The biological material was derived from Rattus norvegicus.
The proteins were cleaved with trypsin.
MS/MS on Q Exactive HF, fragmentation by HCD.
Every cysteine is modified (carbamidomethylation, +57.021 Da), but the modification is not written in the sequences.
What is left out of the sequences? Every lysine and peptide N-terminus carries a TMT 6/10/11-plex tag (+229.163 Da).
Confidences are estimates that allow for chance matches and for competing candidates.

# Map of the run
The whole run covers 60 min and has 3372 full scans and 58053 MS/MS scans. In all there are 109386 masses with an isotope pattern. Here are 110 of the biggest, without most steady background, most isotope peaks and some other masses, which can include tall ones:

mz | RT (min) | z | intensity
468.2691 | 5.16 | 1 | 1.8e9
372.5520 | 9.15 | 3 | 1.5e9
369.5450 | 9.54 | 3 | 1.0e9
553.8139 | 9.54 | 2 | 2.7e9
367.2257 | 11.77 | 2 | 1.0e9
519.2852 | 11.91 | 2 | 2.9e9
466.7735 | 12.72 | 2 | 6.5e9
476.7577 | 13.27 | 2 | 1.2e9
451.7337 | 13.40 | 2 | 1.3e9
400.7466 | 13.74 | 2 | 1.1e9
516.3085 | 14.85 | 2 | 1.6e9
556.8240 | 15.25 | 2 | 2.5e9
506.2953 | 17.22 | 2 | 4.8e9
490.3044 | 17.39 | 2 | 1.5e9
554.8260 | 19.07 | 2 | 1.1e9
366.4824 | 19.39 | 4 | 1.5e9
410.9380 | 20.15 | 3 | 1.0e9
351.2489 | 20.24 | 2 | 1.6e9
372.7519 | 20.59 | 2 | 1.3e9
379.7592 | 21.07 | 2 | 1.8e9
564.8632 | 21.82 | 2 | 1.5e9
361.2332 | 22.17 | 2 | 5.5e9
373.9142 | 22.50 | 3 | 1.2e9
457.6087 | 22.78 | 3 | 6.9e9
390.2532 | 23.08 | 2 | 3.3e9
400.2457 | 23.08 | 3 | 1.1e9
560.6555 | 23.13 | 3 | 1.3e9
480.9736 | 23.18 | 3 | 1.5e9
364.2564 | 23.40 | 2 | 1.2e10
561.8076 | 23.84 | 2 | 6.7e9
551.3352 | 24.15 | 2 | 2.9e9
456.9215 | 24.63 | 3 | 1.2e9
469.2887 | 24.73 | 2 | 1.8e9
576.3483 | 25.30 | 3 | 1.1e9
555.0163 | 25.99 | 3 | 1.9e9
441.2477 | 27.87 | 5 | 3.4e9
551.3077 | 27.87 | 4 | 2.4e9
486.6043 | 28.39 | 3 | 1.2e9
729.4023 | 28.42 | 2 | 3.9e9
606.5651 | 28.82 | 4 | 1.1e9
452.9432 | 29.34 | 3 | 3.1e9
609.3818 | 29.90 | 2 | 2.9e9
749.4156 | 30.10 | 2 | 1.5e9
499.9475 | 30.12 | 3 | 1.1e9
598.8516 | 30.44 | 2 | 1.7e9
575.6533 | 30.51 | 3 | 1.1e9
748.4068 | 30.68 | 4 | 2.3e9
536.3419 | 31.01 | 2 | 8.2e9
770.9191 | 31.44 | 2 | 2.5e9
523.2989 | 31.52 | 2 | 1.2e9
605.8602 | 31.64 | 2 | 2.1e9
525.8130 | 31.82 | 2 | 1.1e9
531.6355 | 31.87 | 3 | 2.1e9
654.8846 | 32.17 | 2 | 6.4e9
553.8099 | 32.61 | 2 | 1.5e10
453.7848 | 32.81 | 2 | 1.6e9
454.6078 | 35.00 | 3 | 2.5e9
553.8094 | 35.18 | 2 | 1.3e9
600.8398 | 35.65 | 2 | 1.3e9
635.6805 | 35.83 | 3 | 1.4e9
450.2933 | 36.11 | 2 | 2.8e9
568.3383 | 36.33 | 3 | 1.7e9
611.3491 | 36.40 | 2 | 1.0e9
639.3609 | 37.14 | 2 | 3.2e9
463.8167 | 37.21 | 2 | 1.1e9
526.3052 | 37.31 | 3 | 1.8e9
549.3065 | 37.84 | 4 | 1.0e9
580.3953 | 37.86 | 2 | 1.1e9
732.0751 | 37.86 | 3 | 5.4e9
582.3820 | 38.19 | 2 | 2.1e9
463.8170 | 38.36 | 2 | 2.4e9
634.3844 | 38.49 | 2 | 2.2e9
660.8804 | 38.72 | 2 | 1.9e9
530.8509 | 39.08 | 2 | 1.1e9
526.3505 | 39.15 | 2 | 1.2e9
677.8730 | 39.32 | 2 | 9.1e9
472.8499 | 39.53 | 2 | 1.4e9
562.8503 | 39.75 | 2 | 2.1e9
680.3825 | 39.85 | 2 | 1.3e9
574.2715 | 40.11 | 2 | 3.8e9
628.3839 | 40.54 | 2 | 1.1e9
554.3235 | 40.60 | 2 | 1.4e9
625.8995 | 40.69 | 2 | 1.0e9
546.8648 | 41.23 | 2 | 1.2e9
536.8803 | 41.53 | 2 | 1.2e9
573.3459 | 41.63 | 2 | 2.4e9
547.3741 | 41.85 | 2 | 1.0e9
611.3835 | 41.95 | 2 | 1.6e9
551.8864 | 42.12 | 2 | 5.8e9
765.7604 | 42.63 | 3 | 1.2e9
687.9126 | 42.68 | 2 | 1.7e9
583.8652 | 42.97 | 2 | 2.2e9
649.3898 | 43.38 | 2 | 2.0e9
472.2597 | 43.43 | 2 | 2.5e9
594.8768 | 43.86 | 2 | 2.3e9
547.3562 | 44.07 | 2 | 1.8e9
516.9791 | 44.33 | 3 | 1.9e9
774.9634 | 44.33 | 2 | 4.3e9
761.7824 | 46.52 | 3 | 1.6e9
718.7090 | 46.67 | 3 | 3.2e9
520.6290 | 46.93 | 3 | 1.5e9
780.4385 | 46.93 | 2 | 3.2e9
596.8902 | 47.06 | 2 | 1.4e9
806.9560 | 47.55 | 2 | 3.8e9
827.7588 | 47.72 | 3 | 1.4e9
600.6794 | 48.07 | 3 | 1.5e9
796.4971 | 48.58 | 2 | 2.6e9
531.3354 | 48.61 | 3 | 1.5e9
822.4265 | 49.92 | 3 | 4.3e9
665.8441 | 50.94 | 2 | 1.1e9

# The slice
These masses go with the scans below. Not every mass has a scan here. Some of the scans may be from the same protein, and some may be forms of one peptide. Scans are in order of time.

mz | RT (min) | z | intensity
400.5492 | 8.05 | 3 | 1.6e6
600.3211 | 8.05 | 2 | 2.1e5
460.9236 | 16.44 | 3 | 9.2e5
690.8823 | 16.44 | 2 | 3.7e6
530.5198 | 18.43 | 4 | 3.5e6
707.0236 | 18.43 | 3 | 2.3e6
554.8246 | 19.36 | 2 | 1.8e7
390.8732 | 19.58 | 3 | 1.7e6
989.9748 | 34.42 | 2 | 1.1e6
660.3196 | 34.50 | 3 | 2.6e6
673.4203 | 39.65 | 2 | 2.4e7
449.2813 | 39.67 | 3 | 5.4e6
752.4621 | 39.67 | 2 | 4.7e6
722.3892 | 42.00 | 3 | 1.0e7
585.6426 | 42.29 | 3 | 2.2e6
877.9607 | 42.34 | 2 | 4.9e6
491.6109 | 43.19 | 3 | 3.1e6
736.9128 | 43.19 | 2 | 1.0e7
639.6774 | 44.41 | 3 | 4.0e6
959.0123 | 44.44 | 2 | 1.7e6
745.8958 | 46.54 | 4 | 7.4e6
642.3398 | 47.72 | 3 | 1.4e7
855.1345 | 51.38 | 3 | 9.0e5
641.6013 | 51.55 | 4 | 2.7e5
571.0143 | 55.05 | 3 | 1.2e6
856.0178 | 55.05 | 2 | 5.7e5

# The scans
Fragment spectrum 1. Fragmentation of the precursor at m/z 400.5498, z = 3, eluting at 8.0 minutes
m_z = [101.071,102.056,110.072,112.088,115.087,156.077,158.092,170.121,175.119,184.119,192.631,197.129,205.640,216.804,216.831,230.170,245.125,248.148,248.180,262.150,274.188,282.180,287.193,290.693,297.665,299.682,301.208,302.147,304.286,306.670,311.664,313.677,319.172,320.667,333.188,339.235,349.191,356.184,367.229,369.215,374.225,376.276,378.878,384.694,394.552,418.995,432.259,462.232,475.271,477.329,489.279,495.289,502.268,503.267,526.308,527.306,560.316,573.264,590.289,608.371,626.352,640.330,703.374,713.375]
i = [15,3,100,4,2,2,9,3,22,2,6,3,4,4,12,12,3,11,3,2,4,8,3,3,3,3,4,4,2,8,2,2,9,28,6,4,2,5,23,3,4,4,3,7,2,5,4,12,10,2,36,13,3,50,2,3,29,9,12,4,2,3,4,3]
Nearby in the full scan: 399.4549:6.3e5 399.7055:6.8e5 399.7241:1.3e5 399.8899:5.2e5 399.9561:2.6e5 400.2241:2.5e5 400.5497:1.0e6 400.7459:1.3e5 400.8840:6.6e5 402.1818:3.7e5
Assignments: 110.072: immonium H, 503.267: b3, 489.279: y5, 560.316: y6, 320.667: b4 2+, 175.119: y1, 230.170: intact tag, 475.271: a3, 319.172: y3, 158.092: y1-NH3, 384.694: b6 2+, 356.184: b5 2+, 302.147: y3-NH3, 432.259: y4, 112.088: immonium R-NH3, 374.225: b2, 245.125: y2-NH3, 640.330: b4, 102.056: immonium E, 287.193: b1, 262.150: y2, 394.552: prec-H2O 3+, 311.664: b4-H2O 2+, 349.191: y7 2+
Best candidate: GSEHAGIGSR
ID confidence: 99%
Could also be: none found
Probably co-isolated: HQLQEASR (3+), giving 333.188: y3, 462.232: y4, 495.289: b2, 590.289: y5, 608.371: b3, 703.374: y6

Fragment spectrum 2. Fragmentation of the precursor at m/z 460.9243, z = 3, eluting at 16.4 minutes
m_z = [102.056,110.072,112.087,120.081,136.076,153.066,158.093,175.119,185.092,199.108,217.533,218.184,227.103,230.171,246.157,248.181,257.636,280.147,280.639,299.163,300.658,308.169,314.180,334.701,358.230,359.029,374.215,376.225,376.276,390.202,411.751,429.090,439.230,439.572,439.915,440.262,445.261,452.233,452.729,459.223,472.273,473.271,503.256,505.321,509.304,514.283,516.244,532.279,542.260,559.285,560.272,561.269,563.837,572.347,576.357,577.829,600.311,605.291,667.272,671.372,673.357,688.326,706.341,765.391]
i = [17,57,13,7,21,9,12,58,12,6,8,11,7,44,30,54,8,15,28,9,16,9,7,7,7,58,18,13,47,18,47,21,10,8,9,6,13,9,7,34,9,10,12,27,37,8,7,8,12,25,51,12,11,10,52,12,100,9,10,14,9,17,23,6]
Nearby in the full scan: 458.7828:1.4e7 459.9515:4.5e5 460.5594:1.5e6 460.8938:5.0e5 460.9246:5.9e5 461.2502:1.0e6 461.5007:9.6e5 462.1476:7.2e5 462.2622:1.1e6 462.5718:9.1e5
Assignments: 576.357: y3, 376.276: y1, 230.171: intact tag, 505.321: y2, 706.341: b4, 102.056: immonium E, 688.326: b4-H2O, 445.261: b2, 605.291: b3, 358.230: b1
Best candidate: QSCTVAEK
ID confidence: 99%
Could also be: none found

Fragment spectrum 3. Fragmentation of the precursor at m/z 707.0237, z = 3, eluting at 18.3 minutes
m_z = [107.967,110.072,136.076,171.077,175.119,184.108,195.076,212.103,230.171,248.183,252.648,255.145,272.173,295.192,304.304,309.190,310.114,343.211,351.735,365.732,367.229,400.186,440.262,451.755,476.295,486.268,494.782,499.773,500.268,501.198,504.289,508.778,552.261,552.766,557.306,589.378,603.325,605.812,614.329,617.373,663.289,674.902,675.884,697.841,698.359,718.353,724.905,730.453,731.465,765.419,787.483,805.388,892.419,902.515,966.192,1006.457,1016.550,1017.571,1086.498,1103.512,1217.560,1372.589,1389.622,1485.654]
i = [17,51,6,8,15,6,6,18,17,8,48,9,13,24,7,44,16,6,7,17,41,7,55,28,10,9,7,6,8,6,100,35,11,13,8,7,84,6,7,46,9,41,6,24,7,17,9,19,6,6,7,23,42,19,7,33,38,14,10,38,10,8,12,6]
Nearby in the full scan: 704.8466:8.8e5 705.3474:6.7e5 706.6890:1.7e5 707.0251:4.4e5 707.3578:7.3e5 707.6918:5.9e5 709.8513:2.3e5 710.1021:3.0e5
Assignments: 504.289: b2, 603.325: y5, 440.262: y4, 110.072: immonium H, 252.648: b2 2+, 617.373: b3, 309.190: b3 2+, 892.419: y8, 367.229: b1, 1103.512: y10, 1016.550: b7, 508.778: b7 2+, 1006.457: y9, 451.755: b6 2+, 805.388: y7, 730.453: b4, 902.515: b6, 212.103: int NP, 365.732: b4 2+, 230.171: intact tag, 718.353: y6, 175.119: y1, 552.766: y10 2+ iso1, 272.173: y2, 1389.622: y13, 552.261: y10 2+, 1086.498: y10-NH3, 476.295: a2, 1217.560: y11, 255.145: y2-NH3, 500.268: b7-NH3 2+, 557.306: b8 2+, 1372.589: y13-NH3, 400.186: int IGDN, 614.329: b9 2+, 589.378: a3, 787.483: b5, 184.108: int NP-CO, 501.198: int PNSSD, 499.773: b7-H2O 2+, 605.812: b9-NH3 2+, 1485.654: y14-NH3, 343.211: y3, 136.076: immonium Y
Best candidate: HHIIGDNPNSSDYPAPR
ID confidence: 99%
Could also be: none found

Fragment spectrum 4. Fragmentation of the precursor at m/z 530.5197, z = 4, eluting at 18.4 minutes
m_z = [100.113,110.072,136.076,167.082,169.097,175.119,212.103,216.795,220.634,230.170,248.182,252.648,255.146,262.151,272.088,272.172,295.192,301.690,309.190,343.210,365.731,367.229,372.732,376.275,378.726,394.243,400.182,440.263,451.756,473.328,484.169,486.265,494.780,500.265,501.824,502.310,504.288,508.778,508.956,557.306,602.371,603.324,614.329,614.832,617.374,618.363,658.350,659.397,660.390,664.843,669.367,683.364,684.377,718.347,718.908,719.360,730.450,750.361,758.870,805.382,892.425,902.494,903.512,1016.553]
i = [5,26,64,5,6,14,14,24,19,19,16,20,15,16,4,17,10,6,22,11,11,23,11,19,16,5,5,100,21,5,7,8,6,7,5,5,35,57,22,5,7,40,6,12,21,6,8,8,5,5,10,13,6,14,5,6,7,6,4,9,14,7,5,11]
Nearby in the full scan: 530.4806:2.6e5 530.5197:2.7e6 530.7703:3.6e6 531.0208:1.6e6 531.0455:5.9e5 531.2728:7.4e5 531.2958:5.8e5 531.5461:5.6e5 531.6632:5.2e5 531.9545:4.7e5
The same neutral mass as scan 3, in a different charge state and at about the same time. Recurring here: that scan's y1, y2, y3, y4, y5, y6, y7 and y8.
Assignments: 440.263: y4, 136.076: immonium Y, 508.778: b7 2+, 603.324: y5, 504.288: b2, 110.072: immonium H, 367.229: b1, 309.190: b3 2+, 617.374: b3, 451.756: b6 2+, 252.648: b2 2+, 220.634: y4 2+, 230.170: intact tag, 272.172: y2, 255.146: y2-NH3, 212.103: int NP, 892.425: y8, 175.119: y1, 718.347: y6, 343.210: y3, 365.731: b4 2+, 1016.553: b7, 805.382: y7, 500.265: b7-NH3 2+, 730.450: b4, 750.361: b12-NH3 2+, 169.097: int PA, 614.329: b9 2+, 400.182: int IGDN, 394.243: b5 2+, 557.306: b8 2+, 758.870: b12 2+
Best candidate: HHIIGDNPNSSDYPAPR
ID confidence: 99%
Could also be: none found

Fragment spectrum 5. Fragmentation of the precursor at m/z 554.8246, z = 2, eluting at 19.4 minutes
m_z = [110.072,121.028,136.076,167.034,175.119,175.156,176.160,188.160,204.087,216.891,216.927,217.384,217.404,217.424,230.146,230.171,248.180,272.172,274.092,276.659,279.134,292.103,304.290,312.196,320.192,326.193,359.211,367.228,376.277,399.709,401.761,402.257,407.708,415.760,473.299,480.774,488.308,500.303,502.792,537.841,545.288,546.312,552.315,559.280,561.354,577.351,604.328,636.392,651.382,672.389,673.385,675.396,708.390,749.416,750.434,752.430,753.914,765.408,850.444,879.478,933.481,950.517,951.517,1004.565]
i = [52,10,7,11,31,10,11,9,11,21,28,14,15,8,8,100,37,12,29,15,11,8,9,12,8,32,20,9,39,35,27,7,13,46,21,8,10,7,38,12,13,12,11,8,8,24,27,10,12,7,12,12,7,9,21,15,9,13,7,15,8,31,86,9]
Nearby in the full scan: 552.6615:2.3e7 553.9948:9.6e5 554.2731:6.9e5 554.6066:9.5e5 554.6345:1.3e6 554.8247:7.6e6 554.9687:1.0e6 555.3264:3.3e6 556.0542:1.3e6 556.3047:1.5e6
Assignments: -
Best candidate: no confident match

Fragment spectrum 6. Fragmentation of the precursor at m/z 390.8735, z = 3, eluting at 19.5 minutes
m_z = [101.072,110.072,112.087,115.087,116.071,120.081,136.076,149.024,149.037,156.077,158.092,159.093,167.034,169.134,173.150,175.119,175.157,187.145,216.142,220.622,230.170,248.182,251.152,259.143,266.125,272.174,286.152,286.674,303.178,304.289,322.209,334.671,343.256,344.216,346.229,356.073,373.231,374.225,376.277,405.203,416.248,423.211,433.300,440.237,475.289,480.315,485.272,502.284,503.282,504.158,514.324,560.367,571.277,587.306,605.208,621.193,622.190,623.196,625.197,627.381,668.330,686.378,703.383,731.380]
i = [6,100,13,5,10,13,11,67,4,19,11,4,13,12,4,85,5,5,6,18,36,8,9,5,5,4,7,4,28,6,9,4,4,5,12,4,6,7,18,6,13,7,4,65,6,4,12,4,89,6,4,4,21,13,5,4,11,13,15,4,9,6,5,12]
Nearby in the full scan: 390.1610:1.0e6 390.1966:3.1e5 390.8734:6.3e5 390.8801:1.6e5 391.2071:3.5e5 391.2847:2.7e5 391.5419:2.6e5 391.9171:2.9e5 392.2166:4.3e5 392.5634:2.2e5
Assignments: 110.072: immonium H, 503.282: b2, 175.119: y1, 440.237: y3, 230.170: intact tag, 303.178: y2, 571.277: y4, 220.622: y3 2+, 112.087: immonium R-NH3, 416.248: b1, 731.380: b4, 485.272: b2-H2O, 158.092: y1-NH3, 668.330: y5, 423.211: y3-NH3, 286.152: y2-NH3, 101.072: immonium Q, 475.289: a2, 703.383: a4, 266.125: int HQ, 159.093: immonium W, 334.671: y5 2+
Best candidate: WSPMHQR
ID confidence: 99%
Could also be: none found

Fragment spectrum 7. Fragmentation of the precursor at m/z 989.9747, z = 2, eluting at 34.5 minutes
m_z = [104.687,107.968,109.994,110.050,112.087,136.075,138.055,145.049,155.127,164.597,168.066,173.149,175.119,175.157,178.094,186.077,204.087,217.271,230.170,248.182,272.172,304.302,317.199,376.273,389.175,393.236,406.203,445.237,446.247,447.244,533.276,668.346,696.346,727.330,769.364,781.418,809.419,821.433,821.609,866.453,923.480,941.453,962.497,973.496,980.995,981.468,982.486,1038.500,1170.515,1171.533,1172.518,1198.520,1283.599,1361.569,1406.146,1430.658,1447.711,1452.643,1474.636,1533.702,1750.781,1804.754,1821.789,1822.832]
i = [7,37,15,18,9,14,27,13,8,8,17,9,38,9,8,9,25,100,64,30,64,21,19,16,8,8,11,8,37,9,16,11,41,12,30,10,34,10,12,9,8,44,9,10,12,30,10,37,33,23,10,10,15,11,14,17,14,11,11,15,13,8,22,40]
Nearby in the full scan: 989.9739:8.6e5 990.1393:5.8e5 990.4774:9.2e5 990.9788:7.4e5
Assignments: 230.170: intact tag, 941.453: y8, 696.346: b4, 175.119: y1, 446.247: b2, 1038.500: b8, 809.419: b5, 1170.515: y11, 981.468: prec-NH3 2+, 317.199: b1, 533.276: b3, 1283.599: y12, 1533.702: y14, 136.075: immonium Y, 1361.569: b10, 406.203: y4, 668.346: a4, 781.418: y7, 1198.520: b9, 112.087: immonium R-NH3, 866.453: b6, 923.480: b7, 389.175: y4-NH3
Best candidate: SESYIGGDCYIVSGSR
ID confidence: 99%
Could also be: none found

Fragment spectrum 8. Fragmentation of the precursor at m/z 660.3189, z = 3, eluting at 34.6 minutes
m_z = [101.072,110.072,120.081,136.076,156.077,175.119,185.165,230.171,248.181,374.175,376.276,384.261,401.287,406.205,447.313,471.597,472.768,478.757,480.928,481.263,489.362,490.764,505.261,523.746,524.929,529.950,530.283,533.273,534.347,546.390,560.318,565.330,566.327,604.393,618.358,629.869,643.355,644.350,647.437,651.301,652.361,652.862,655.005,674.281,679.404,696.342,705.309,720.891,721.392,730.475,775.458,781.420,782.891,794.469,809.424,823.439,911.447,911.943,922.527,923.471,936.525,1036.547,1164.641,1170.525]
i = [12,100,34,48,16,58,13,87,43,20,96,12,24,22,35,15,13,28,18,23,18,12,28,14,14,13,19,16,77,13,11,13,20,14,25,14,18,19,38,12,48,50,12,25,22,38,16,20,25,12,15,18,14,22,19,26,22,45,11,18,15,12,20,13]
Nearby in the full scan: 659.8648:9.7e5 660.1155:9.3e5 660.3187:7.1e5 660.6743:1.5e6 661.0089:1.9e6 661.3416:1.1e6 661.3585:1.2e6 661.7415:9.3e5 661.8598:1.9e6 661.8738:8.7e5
The same neutral mass as scan 7, at another charge and at about the same time. The peaks in common include scan 7's b3, b4, b5, b7, y1, y4, y7 and y11.
Assignments: 230.171: intact tag, 175.119: y1, 136.076: immonium Y, 696.342: b4, 618.358: y6, 406.205: y4, 809.424: b5, 781.420: y7, 923.471: b7, 533.273: b3, 1170.525: y11
Best candidate: SESYIGGDCYIVSGSR
ID confidence: 99%
Could also be: none found

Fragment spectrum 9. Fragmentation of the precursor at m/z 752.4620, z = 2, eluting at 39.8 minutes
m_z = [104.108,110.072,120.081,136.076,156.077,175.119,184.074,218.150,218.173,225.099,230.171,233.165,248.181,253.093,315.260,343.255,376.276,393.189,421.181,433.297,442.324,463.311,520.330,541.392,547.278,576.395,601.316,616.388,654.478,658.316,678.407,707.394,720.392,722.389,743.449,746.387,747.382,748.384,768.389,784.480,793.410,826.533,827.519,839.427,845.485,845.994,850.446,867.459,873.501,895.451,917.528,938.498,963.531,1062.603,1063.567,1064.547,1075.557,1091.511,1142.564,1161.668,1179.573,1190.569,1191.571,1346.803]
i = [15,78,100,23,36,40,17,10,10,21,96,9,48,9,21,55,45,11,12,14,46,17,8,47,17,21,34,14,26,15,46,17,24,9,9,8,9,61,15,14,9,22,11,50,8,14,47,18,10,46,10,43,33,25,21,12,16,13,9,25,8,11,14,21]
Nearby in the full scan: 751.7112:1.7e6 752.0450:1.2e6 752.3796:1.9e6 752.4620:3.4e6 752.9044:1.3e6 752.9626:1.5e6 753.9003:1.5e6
Assignments: 230.171: intact tag, 343.255: b1, 850.446: y7, 541.392: b3, 442.324: b2, 376.276: y1, 963.531: y8, 654.478: b4, 1062.603: y9, 1161.668: y10, 315.260: a1, 433.297: y2, 743.449: prec-H2O 2+, 520.330: y3
Best candidate: IVVLGDGTSGK
ID confidence: 99%
Could also be: none found

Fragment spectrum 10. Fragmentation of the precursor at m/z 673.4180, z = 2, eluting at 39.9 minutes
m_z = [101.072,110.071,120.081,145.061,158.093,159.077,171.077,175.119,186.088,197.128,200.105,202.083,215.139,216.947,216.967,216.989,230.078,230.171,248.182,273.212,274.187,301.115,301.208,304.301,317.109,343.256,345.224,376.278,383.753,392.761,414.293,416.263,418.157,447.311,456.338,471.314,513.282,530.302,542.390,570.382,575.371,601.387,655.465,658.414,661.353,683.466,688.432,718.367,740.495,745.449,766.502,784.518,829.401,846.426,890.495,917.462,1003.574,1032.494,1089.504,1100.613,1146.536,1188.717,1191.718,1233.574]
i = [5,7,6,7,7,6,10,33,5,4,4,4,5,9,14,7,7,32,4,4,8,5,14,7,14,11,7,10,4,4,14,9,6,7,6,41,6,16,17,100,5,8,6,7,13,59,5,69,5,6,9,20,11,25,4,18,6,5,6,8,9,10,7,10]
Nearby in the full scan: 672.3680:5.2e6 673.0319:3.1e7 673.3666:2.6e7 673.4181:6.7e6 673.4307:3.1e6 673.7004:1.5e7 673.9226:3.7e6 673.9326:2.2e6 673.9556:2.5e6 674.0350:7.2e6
Assignments: 230.171: intact tag, 343.256: b1, 376.278: y1, 601.387: y4, 658.414: b4, 456.338: b2, 1003.574: y8, 745.449: b5, 890.495: y7
Best candidate: LLMASPAGK
ID confidence: 90%
Could also be: none found
Probably co-isolated: AIGVLTSGGDAQGMNAAVR (3+), giving 175.119: y1, 274.187: y2, 345.224: y3, 414.293: b2, 416.263: y4, 471.314: b3, 530.302: y5, 570.382: b4, 683.466: b5, 718.367: y7, 784.518: b6, 846.426: y8, 917.462: y9, 1032.494: y10, 1089.504: y11, 1100.613: b10, 1146.536: y12

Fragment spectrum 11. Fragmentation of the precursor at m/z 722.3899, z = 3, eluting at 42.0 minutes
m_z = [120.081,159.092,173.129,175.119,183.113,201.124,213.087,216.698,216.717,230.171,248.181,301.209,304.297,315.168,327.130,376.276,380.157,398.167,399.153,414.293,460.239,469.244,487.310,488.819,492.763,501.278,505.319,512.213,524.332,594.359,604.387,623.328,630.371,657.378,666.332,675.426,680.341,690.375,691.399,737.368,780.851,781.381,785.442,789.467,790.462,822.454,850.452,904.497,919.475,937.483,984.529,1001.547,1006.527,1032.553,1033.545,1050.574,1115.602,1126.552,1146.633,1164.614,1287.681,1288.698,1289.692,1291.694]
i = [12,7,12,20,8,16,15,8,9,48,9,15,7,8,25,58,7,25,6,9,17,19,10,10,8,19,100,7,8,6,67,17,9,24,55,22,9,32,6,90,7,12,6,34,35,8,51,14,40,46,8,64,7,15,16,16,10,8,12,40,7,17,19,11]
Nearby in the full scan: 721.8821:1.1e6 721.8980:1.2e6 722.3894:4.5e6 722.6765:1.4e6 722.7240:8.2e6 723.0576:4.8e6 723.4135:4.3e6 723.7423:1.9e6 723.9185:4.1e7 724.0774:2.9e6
Assignments: 505.319: y2, 737.368: b5, 604.387: y3, 1001.547: y7, 376.276: y1, 666.332: b4, 850.452: b6, 230.171: intact tag, 937.483: b7, 1164.614: b9, 919.475: b7-H2O, 789.467: y5, 327.130: int NPD, 398.167: int PDNA, 675.426: y4, 501.278: y7 2+, 1050.574: b8, 201.124: int IS, 1032.553: b8-H2O, 213.087: int PD, 904.497: y6, 173.129: int IS-CO, 487.310: y2-H2O, 315.168: int SLN, 183.113: int IS-H2O, 984.529: y7-NH3, 492.763: y7-NH3 2+, 822.454: a6
Best candidate: GTYDAISLNPDNAVEK
ID confidence: 99%
Could also be: none found

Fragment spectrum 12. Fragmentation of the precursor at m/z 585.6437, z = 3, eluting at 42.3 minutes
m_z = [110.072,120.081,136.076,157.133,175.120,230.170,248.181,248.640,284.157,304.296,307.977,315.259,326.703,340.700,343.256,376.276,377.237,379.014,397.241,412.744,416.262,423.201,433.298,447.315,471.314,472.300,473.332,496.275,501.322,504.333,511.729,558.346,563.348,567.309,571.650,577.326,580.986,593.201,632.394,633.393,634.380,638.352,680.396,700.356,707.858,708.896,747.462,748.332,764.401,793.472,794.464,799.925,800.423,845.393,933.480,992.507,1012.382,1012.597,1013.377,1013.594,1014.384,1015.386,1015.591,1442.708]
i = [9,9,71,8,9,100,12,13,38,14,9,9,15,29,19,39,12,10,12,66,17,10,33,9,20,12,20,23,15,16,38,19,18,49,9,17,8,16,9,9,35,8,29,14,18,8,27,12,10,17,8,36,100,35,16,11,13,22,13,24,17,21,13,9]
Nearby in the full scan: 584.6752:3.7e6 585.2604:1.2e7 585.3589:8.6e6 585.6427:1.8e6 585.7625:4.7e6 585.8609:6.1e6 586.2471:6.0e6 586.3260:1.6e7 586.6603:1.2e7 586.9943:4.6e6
Assignments: 230.170: intact tag, 136.076: immonium Y, 845.393: y8, 634.380: b3, 747.462: b4, 471.314: b2, 416.262: y4, 748.332: y7, 423.201: y8 2+, 175.120: y1
Best candidate: QLYIYPGCDAGIR
ID confidence: 95%
Could also be: none found

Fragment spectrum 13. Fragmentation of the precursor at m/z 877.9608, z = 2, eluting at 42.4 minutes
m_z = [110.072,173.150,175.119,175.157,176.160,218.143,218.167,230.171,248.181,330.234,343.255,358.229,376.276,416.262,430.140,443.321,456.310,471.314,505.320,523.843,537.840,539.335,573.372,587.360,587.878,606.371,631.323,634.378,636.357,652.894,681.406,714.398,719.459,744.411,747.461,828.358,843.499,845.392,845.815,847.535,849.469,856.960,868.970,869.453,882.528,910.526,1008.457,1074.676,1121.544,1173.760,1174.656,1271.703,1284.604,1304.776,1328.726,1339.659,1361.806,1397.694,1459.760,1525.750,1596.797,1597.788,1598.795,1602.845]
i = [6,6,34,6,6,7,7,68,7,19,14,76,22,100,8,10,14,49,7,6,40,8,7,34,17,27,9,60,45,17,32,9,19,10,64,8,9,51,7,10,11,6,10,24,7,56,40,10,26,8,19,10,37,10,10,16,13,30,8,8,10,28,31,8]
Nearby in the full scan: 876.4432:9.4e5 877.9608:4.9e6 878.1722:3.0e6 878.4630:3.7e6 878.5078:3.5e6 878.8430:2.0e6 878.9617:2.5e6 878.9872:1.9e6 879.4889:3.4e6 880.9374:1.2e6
Same neutral mass as scan 12, in a different charge state and at about the same time. Shared peaks include scan 12's b2, b3, b4, y1, y4 and y8.
Assignments: 416.262: y4, 358.229: b1, 230.171: intact tag, 747.461: b4, 634.378: b3, 910.526: b5, 845.392: y8, 471.314: b2, 1008.457: y9, 1284.604: y11, 175.119: y1, 1397.694: y12, 1121.544: y10, 869.453: prec-NH3 2+, 330.234: a1, 1339.659: b9, 443.321: a2, 430.140: int PGCD, 882.528: a5
Best candidate: QLYIYPGCDAGIR
ID confidence: 99%
Could also be: none found

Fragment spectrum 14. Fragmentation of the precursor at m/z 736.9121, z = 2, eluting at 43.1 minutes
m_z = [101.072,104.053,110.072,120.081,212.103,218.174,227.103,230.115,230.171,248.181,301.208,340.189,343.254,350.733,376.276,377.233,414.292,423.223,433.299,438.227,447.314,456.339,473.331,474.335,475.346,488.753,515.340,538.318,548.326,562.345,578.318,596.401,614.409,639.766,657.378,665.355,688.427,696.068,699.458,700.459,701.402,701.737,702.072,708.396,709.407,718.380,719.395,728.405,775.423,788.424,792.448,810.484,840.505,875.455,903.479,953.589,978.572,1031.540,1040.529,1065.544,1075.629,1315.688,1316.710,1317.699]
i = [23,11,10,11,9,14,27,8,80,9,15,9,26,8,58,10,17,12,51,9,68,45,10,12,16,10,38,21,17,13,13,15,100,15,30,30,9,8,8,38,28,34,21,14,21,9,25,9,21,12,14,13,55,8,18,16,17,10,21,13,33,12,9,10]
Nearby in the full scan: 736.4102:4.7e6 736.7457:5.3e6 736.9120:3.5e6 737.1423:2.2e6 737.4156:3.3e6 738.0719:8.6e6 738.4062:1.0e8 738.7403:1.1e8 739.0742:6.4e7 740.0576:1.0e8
Assignments: 230.171: intact tag, 376.276: y1, 433.299: y2, 1040.529: b7, 548.326: y3, 578.318: b3, 120.081: immonium F, 728.405: prec-NH3 2+
Best candidate: FSNFSIN(deam)GK
ID confidence: 75%
Could also be: none found

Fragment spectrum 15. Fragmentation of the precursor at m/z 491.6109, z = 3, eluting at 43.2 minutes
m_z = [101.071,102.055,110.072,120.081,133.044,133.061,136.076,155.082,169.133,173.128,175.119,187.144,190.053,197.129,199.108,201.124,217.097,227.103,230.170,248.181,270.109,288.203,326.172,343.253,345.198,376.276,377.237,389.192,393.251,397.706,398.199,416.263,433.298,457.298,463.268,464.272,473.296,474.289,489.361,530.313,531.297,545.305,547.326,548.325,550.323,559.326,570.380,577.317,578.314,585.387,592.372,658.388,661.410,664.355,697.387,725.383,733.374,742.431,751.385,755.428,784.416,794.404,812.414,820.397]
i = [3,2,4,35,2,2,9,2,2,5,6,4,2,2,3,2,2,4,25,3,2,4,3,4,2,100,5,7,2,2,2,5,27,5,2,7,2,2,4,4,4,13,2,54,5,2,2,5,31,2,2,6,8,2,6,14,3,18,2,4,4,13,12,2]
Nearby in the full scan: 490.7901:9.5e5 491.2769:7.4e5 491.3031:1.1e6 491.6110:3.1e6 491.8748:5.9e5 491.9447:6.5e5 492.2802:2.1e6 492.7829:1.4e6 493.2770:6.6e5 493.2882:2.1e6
Assignments: 376.276: y1, 548.325: y3, 120.081: immonium F, 578.314: b3, 433.298: y2, 230.170: intact tag, 725.383: b4, 794.404: b5-H2O, 812.414: b5, 661.410: y4, 464.272: b2, 697.387: a4, 377.237: b1, 173.128: int SI-CO, 550.323: a3, 530.313: y3-H2O, 531.297: y3-NH3, 784.416: a5, 201.124: int SI
Best candidate: FSNFSIN(deam)GK
ID confidence: 99%
Could also be: none found

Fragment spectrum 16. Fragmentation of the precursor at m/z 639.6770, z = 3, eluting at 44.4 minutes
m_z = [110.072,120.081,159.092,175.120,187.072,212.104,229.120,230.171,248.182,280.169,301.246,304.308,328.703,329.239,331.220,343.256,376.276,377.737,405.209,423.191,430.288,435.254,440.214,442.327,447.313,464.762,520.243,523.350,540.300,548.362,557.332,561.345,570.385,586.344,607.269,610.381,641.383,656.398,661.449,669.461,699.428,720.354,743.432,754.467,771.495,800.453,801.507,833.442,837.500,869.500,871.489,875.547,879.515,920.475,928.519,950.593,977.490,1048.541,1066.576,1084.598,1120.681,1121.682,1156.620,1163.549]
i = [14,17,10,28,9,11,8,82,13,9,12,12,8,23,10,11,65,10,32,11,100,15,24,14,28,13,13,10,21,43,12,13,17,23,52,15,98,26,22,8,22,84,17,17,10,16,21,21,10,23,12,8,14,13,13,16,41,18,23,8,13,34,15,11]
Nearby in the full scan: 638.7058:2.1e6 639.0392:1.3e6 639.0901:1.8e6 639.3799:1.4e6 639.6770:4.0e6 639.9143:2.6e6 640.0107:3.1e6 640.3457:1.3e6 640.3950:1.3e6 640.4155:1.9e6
Assignments: 430.288: b2, 641.383: b4, 720.354: y6, 230.171: intact tag, 607.269: y5, 977.490: y9, 405.209: y3, 175.120: y1, 440.214: int PNID, 1066.576: b9-H2O, 869.500: b6, 833.442: y7, 1048.541: y10, 754.467: b5, 920.475: y8, 520.243: y4, 212.104: int PN, 1163.549: y11, 331.220: b1, 187.072: int DA, 1084.598: b9, 229.120: int ID
Best candidate: TVPNIDAGSIISDTER
ID confidence: 99%
Could also be: none found
Probably co-isolated: AQQVSQGLDVLTAK (3+), giving 376.276: y1, 447.313: y2, 548.362: y3, 656.398: b4, 661.449: y4, 743.432: b5, 871.489: b6, 875.547: y6, 1156.620: b9

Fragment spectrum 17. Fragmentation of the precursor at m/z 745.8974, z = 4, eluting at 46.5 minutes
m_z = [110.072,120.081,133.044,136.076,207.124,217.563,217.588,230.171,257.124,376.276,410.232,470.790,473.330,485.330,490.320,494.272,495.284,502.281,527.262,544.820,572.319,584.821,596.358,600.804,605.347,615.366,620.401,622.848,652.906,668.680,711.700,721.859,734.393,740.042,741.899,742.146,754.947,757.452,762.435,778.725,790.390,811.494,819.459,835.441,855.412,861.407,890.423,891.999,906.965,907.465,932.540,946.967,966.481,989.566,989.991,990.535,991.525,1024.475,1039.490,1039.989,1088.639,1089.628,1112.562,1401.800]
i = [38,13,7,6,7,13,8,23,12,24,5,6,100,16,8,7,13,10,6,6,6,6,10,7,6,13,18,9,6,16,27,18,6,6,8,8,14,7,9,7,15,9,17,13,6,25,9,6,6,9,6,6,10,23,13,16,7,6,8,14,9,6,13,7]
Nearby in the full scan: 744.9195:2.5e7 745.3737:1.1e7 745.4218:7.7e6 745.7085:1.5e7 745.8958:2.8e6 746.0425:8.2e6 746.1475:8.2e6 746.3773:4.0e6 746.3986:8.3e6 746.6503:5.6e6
Assignments: 473.330: y2, 110.072: immonium H, 376.276: y1, 230.171: intact tag, 989.566: b8, 721.859: y11 2+, 620.401: y3, 819.459: b6, 790.390: y12 2+, 120.081: immonium F, 615.366: b4, 1112.562: b20 2+, 502.281: b3, 1088.639: b9, 890.423: y14 2+, 907.465: b16 2+ iso1, 762.435: b5, 757.452: y4, 133.044: immonium C(cam), 1401.800: b12, 946.967: y15 2+, 906.965: b16 2+, 932.540: b7, 527.262: y12 3+, 584.821: y8 2+
Best candidate: SNAIFGLGVLAEHGGCPAQDHFPK
ID confidence: 99%
Could also be: none found

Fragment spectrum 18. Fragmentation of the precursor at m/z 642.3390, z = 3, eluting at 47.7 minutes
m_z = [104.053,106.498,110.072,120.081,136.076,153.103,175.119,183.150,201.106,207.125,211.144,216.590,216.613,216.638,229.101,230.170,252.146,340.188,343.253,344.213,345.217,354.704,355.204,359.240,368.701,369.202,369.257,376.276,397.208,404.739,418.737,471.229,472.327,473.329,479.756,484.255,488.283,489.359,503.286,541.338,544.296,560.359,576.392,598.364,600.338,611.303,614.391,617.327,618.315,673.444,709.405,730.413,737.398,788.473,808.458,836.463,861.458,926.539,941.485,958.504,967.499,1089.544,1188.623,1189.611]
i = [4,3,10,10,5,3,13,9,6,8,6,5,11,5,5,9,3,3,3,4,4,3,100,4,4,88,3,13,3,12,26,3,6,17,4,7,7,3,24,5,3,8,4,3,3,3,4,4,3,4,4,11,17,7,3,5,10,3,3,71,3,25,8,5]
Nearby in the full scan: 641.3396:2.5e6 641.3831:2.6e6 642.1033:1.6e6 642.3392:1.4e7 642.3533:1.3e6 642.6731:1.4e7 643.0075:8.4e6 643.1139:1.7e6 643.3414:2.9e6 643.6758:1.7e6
Assignments: 369.202: b4 2+, 958.504: y8, 418.737: b5 2+, 1089.544: y9, 503.286: b2, 737.398: b4, 175.119: y1, 730.413: y6, 861.458: y7, 110.072: immonium H, 230.170: intact tag, 1188.623: y10, 484.255: b6 2+, 488.283: y4, 201.106: int MP-CO, 229.101: int MP, 836.463: b5, 359.240: y3, 617.327: y5, 479.756: y8 2+, 709.405: a4, 104.053: immonium M, 967.499: b6, 343.253: b1, 600.338: b3, 471.229: int PMLE, 941.485: y8-NH3
Best candidate: LCPHVMPMLEEALR
ID confidence: 99%
Could also be: none found

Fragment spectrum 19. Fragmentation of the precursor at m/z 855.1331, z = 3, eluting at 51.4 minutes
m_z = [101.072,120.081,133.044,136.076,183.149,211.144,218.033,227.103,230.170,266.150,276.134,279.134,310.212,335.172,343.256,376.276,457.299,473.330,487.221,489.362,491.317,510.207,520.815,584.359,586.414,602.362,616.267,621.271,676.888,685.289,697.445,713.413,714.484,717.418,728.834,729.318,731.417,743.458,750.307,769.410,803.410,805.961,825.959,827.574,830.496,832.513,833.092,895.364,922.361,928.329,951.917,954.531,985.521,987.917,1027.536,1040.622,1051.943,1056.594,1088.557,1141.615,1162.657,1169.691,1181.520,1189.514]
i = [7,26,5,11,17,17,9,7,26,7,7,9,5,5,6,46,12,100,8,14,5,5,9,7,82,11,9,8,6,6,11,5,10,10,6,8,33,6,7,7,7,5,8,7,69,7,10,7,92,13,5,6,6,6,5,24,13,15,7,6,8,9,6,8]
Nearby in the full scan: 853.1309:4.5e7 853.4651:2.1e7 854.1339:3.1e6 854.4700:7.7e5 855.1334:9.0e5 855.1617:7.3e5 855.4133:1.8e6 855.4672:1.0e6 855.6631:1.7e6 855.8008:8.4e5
Assignments: 586.414: y3, 830.496: b5, 376.276: y1, 230.170: intact tag, 1056.594: b7, 489.362: y2, 457.299: b2, 136.076: immonium Y, 697.445: y4-NH3, 714.484: y4, 717.418: b4, 1169.691: b8, 616.267: int PELM(ox)E, 487.221: int PELM(ox), 101.072: immonium Q, 133.044: immonium C(cam)
Best candidate: VQPYLPELM(ox)ECMLQPLK
ID confidence: 55%
Could also be: VQPYLPELMECM(ox)LQPLK 45%
The site of the modification is ambiguous.

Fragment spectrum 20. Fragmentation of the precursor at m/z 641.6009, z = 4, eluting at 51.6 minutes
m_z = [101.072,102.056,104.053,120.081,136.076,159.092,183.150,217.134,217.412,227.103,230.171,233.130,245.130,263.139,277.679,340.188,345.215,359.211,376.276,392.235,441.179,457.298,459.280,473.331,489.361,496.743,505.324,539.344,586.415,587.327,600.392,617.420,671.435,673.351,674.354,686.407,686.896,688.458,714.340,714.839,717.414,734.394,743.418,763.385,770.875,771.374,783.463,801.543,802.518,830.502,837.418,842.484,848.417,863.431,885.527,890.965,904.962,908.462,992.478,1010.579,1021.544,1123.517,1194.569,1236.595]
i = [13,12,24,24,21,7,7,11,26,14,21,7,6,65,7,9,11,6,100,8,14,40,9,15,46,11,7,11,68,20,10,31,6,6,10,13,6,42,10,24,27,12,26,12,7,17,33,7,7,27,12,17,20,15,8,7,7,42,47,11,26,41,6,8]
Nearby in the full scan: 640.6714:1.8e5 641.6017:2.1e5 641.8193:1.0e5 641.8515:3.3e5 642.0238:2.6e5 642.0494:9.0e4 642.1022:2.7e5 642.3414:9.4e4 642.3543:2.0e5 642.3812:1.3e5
Assignments: 376.276: y1, 586.415: y3, 489.361: y2, 457.298: b2, 717.414: b4, 830.502: b5, 104.053: immonium M, 136.076: immonium Y, 230.171: intact tag, 101.072: immonium Q, 102.056: immonium E, 340.188: int LPE
Best candidate: VQPYLPELMECM(ox)LQPLK
ID confidence: 55%
Could also be: VQPYLPELM(ox)ECMLQPLK 35%
The site of the modification is ambiguous.

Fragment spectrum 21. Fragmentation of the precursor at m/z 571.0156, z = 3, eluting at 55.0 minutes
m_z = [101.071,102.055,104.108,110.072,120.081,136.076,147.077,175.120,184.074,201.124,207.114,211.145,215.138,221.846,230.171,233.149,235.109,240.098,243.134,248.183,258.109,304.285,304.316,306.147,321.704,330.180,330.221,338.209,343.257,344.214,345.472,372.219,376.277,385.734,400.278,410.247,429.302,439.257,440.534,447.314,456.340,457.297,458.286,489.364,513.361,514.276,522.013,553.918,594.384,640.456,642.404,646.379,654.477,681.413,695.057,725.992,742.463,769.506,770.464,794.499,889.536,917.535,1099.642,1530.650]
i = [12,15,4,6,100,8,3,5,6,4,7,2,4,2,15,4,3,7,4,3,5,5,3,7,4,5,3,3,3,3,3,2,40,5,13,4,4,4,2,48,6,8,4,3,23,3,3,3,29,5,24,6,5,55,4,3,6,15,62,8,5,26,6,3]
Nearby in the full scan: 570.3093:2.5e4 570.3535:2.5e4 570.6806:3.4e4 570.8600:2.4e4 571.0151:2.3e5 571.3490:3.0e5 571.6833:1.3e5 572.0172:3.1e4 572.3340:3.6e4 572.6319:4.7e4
Assignments: 120.081: immonium F, 770.464: b5, 681.413: y4, 447.314: y2, 376.277: y1, 594.384: y3, 917.535: b6, 642.404: b4, 513.361: b3, 230.171: intact tag, 102.055: immonium E, 400.278: b2, 101.071: immonium Q, 794.499: y5, 207.114: int SF-CO, 306.147: int SFA, 240.098: int EQ-H2O, 1099.642: b8-H2O, 742.463: a5, 258.109: int EQ, 889.536: a6, 243.134: int LE, 429.302: y2-H2O, 215.138: int LE-CO, 201.124: int LS, 235.109: int SF
Best candidate: AVLEQFLSFAK
ID confidence: 90%
Could also be: none found

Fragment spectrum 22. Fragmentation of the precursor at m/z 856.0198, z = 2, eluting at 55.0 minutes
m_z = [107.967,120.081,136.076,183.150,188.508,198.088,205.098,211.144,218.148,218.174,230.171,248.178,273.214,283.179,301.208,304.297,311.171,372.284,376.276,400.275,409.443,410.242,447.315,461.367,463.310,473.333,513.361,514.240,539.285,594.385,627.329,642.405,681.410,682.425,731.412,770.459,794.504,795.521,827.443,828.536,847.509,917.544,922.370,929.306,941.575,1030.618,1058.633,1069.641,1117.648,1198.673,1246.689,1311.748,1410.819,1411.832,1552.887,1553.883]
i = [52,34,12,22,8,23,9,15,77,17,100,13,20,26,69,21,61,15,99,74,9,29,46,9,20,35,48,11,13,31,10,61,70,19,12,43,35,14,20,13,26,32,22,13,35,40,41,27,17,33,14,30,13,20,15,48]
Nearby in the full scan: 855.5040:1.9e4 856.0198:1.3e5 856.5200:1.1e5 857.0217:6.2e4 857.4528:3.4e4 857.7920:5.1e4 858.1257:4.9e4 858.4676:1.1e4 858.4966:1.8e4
The same neutral mass as scan 21, at another charge and at about the same time. Shared peaks include that scan's b4, b5, b6, y1, y2, y3, y4 and y5.
Assignments: 230.171: intact tag, 376.276: y1, 400.275: b2, 681.410: y4, 301.208: b1, 642.405: b4, 513.361: b3, 447.315: y2, 770.459: b5, 1030.618: b7, 941.575: y6, 794.504: y5, 120.081: immonium F, 1198.673: y8, 917.544: b6, 594.385: y3, 1311.748: y9, 1069.641: y7, 847.509: prec-NH3 2+, 1411.832: y10 iso1, 273.214: a1, 1117.648: b8, 372.284: a2, 1246.689: b9-H2O, 1410.819: y10
Best candidate: AVLEQFLSFAK
ID confidence: 90%
Could also be: none found

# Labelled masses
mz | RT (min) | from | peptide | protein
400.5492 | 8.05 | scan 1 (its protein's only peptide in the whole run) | GSEHAGIGSR | Ucp2 (rests on one peptide)
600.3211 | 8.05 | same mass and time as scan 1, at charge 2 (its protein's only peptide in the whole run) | GSEHAGIGSR | Ucp2 (rests on one peptide)
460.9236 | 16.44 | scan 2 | QSCTVAEK | Ipo4
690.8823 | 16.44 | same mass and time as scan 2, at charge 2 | QSCTVAEK | Ipo4
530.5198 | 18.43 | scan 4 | HHIIGDNPNSSDYPAPR | Nbea
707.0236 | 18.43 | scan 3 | HHIIGDNPNSSDYPAPR | Nbea
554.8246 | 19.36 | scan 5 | no label | -
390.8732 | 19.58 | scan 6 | WSPMHQR | Nbea
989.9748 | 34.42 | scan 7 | SESYIGGDCYIVSGSR | Nbea
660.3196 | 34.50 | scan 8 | SESYIGGDCYIVSGSR | Nbea
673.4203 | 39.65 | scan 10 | LLMASPAGK | Ipo4
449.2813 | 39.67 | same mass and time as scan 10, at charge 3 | LLMASPAGK | Ipo4
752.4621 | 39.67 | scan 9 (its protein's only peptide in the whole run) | IVVLGDGTSGK | Rab28 (rests on one peptide)
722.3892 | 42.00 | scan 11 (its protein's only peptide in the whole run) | GTYDAISLNPDNAVEK | Eef1akmt2 (rests on one peptide)
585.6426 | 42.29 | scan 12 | QLYIYPGCDAGIR | Nbea
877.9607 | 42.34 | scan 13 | QLYIYPGCDAGIR | Nbea
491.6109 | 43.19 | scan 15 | FSNFSIN(deam)GK | Nbea
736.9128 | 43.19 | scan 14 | FSNFSIN(deam)GK (uncertain) | Nbea, if the peptide is right
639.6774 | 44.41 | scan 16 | TVPNIDAGSIISDTER | Nbea
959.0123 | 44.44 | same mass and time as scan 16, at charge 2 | TVPNIDAGSIISDTER | Nbea
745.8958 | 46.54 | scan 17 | SNAIFGLGVLAEHGGCPAQDHFPK | Ipo4
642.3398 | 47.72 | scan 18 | LCPHVMPMLEEALR | Ipo4
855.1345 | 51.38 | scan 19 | VQPYLPELM(ox)ECMLQPLK (site uncertain) | Ipo4
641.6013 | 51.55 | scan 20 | VQPYLPELMECM(ox)LQPLK (site uncertain) | Ipo4
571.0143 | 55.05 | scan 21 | AVLEQFLSFAK | Nbea
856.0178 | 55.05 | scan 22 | AVLEQFLSFAK | Nbea

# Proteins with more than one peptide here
- Scans 2, 10, 17, 18, 19 and 20: 5 peptides of Importin 4 (Predicted), isoform CRA_b (Ipo4, A6KH24). These scans cover residues 349-362, 473-489, 868-875, 917-940 and 968-976 of its 1081 residues.
- Scans 3, 4, 6, 7, 8, 12, 13, 15, 16, 21 and 22: 7 peptides of Neurobeachin (Nbea, A0A8I6AP41). These scans cover residues 561-571, 1243-1258, 1328-1334, 2739-2754, 2767-2783, 2856-2864 and 2906-2918 of its 2956 residues. Scan 14 may belong here too.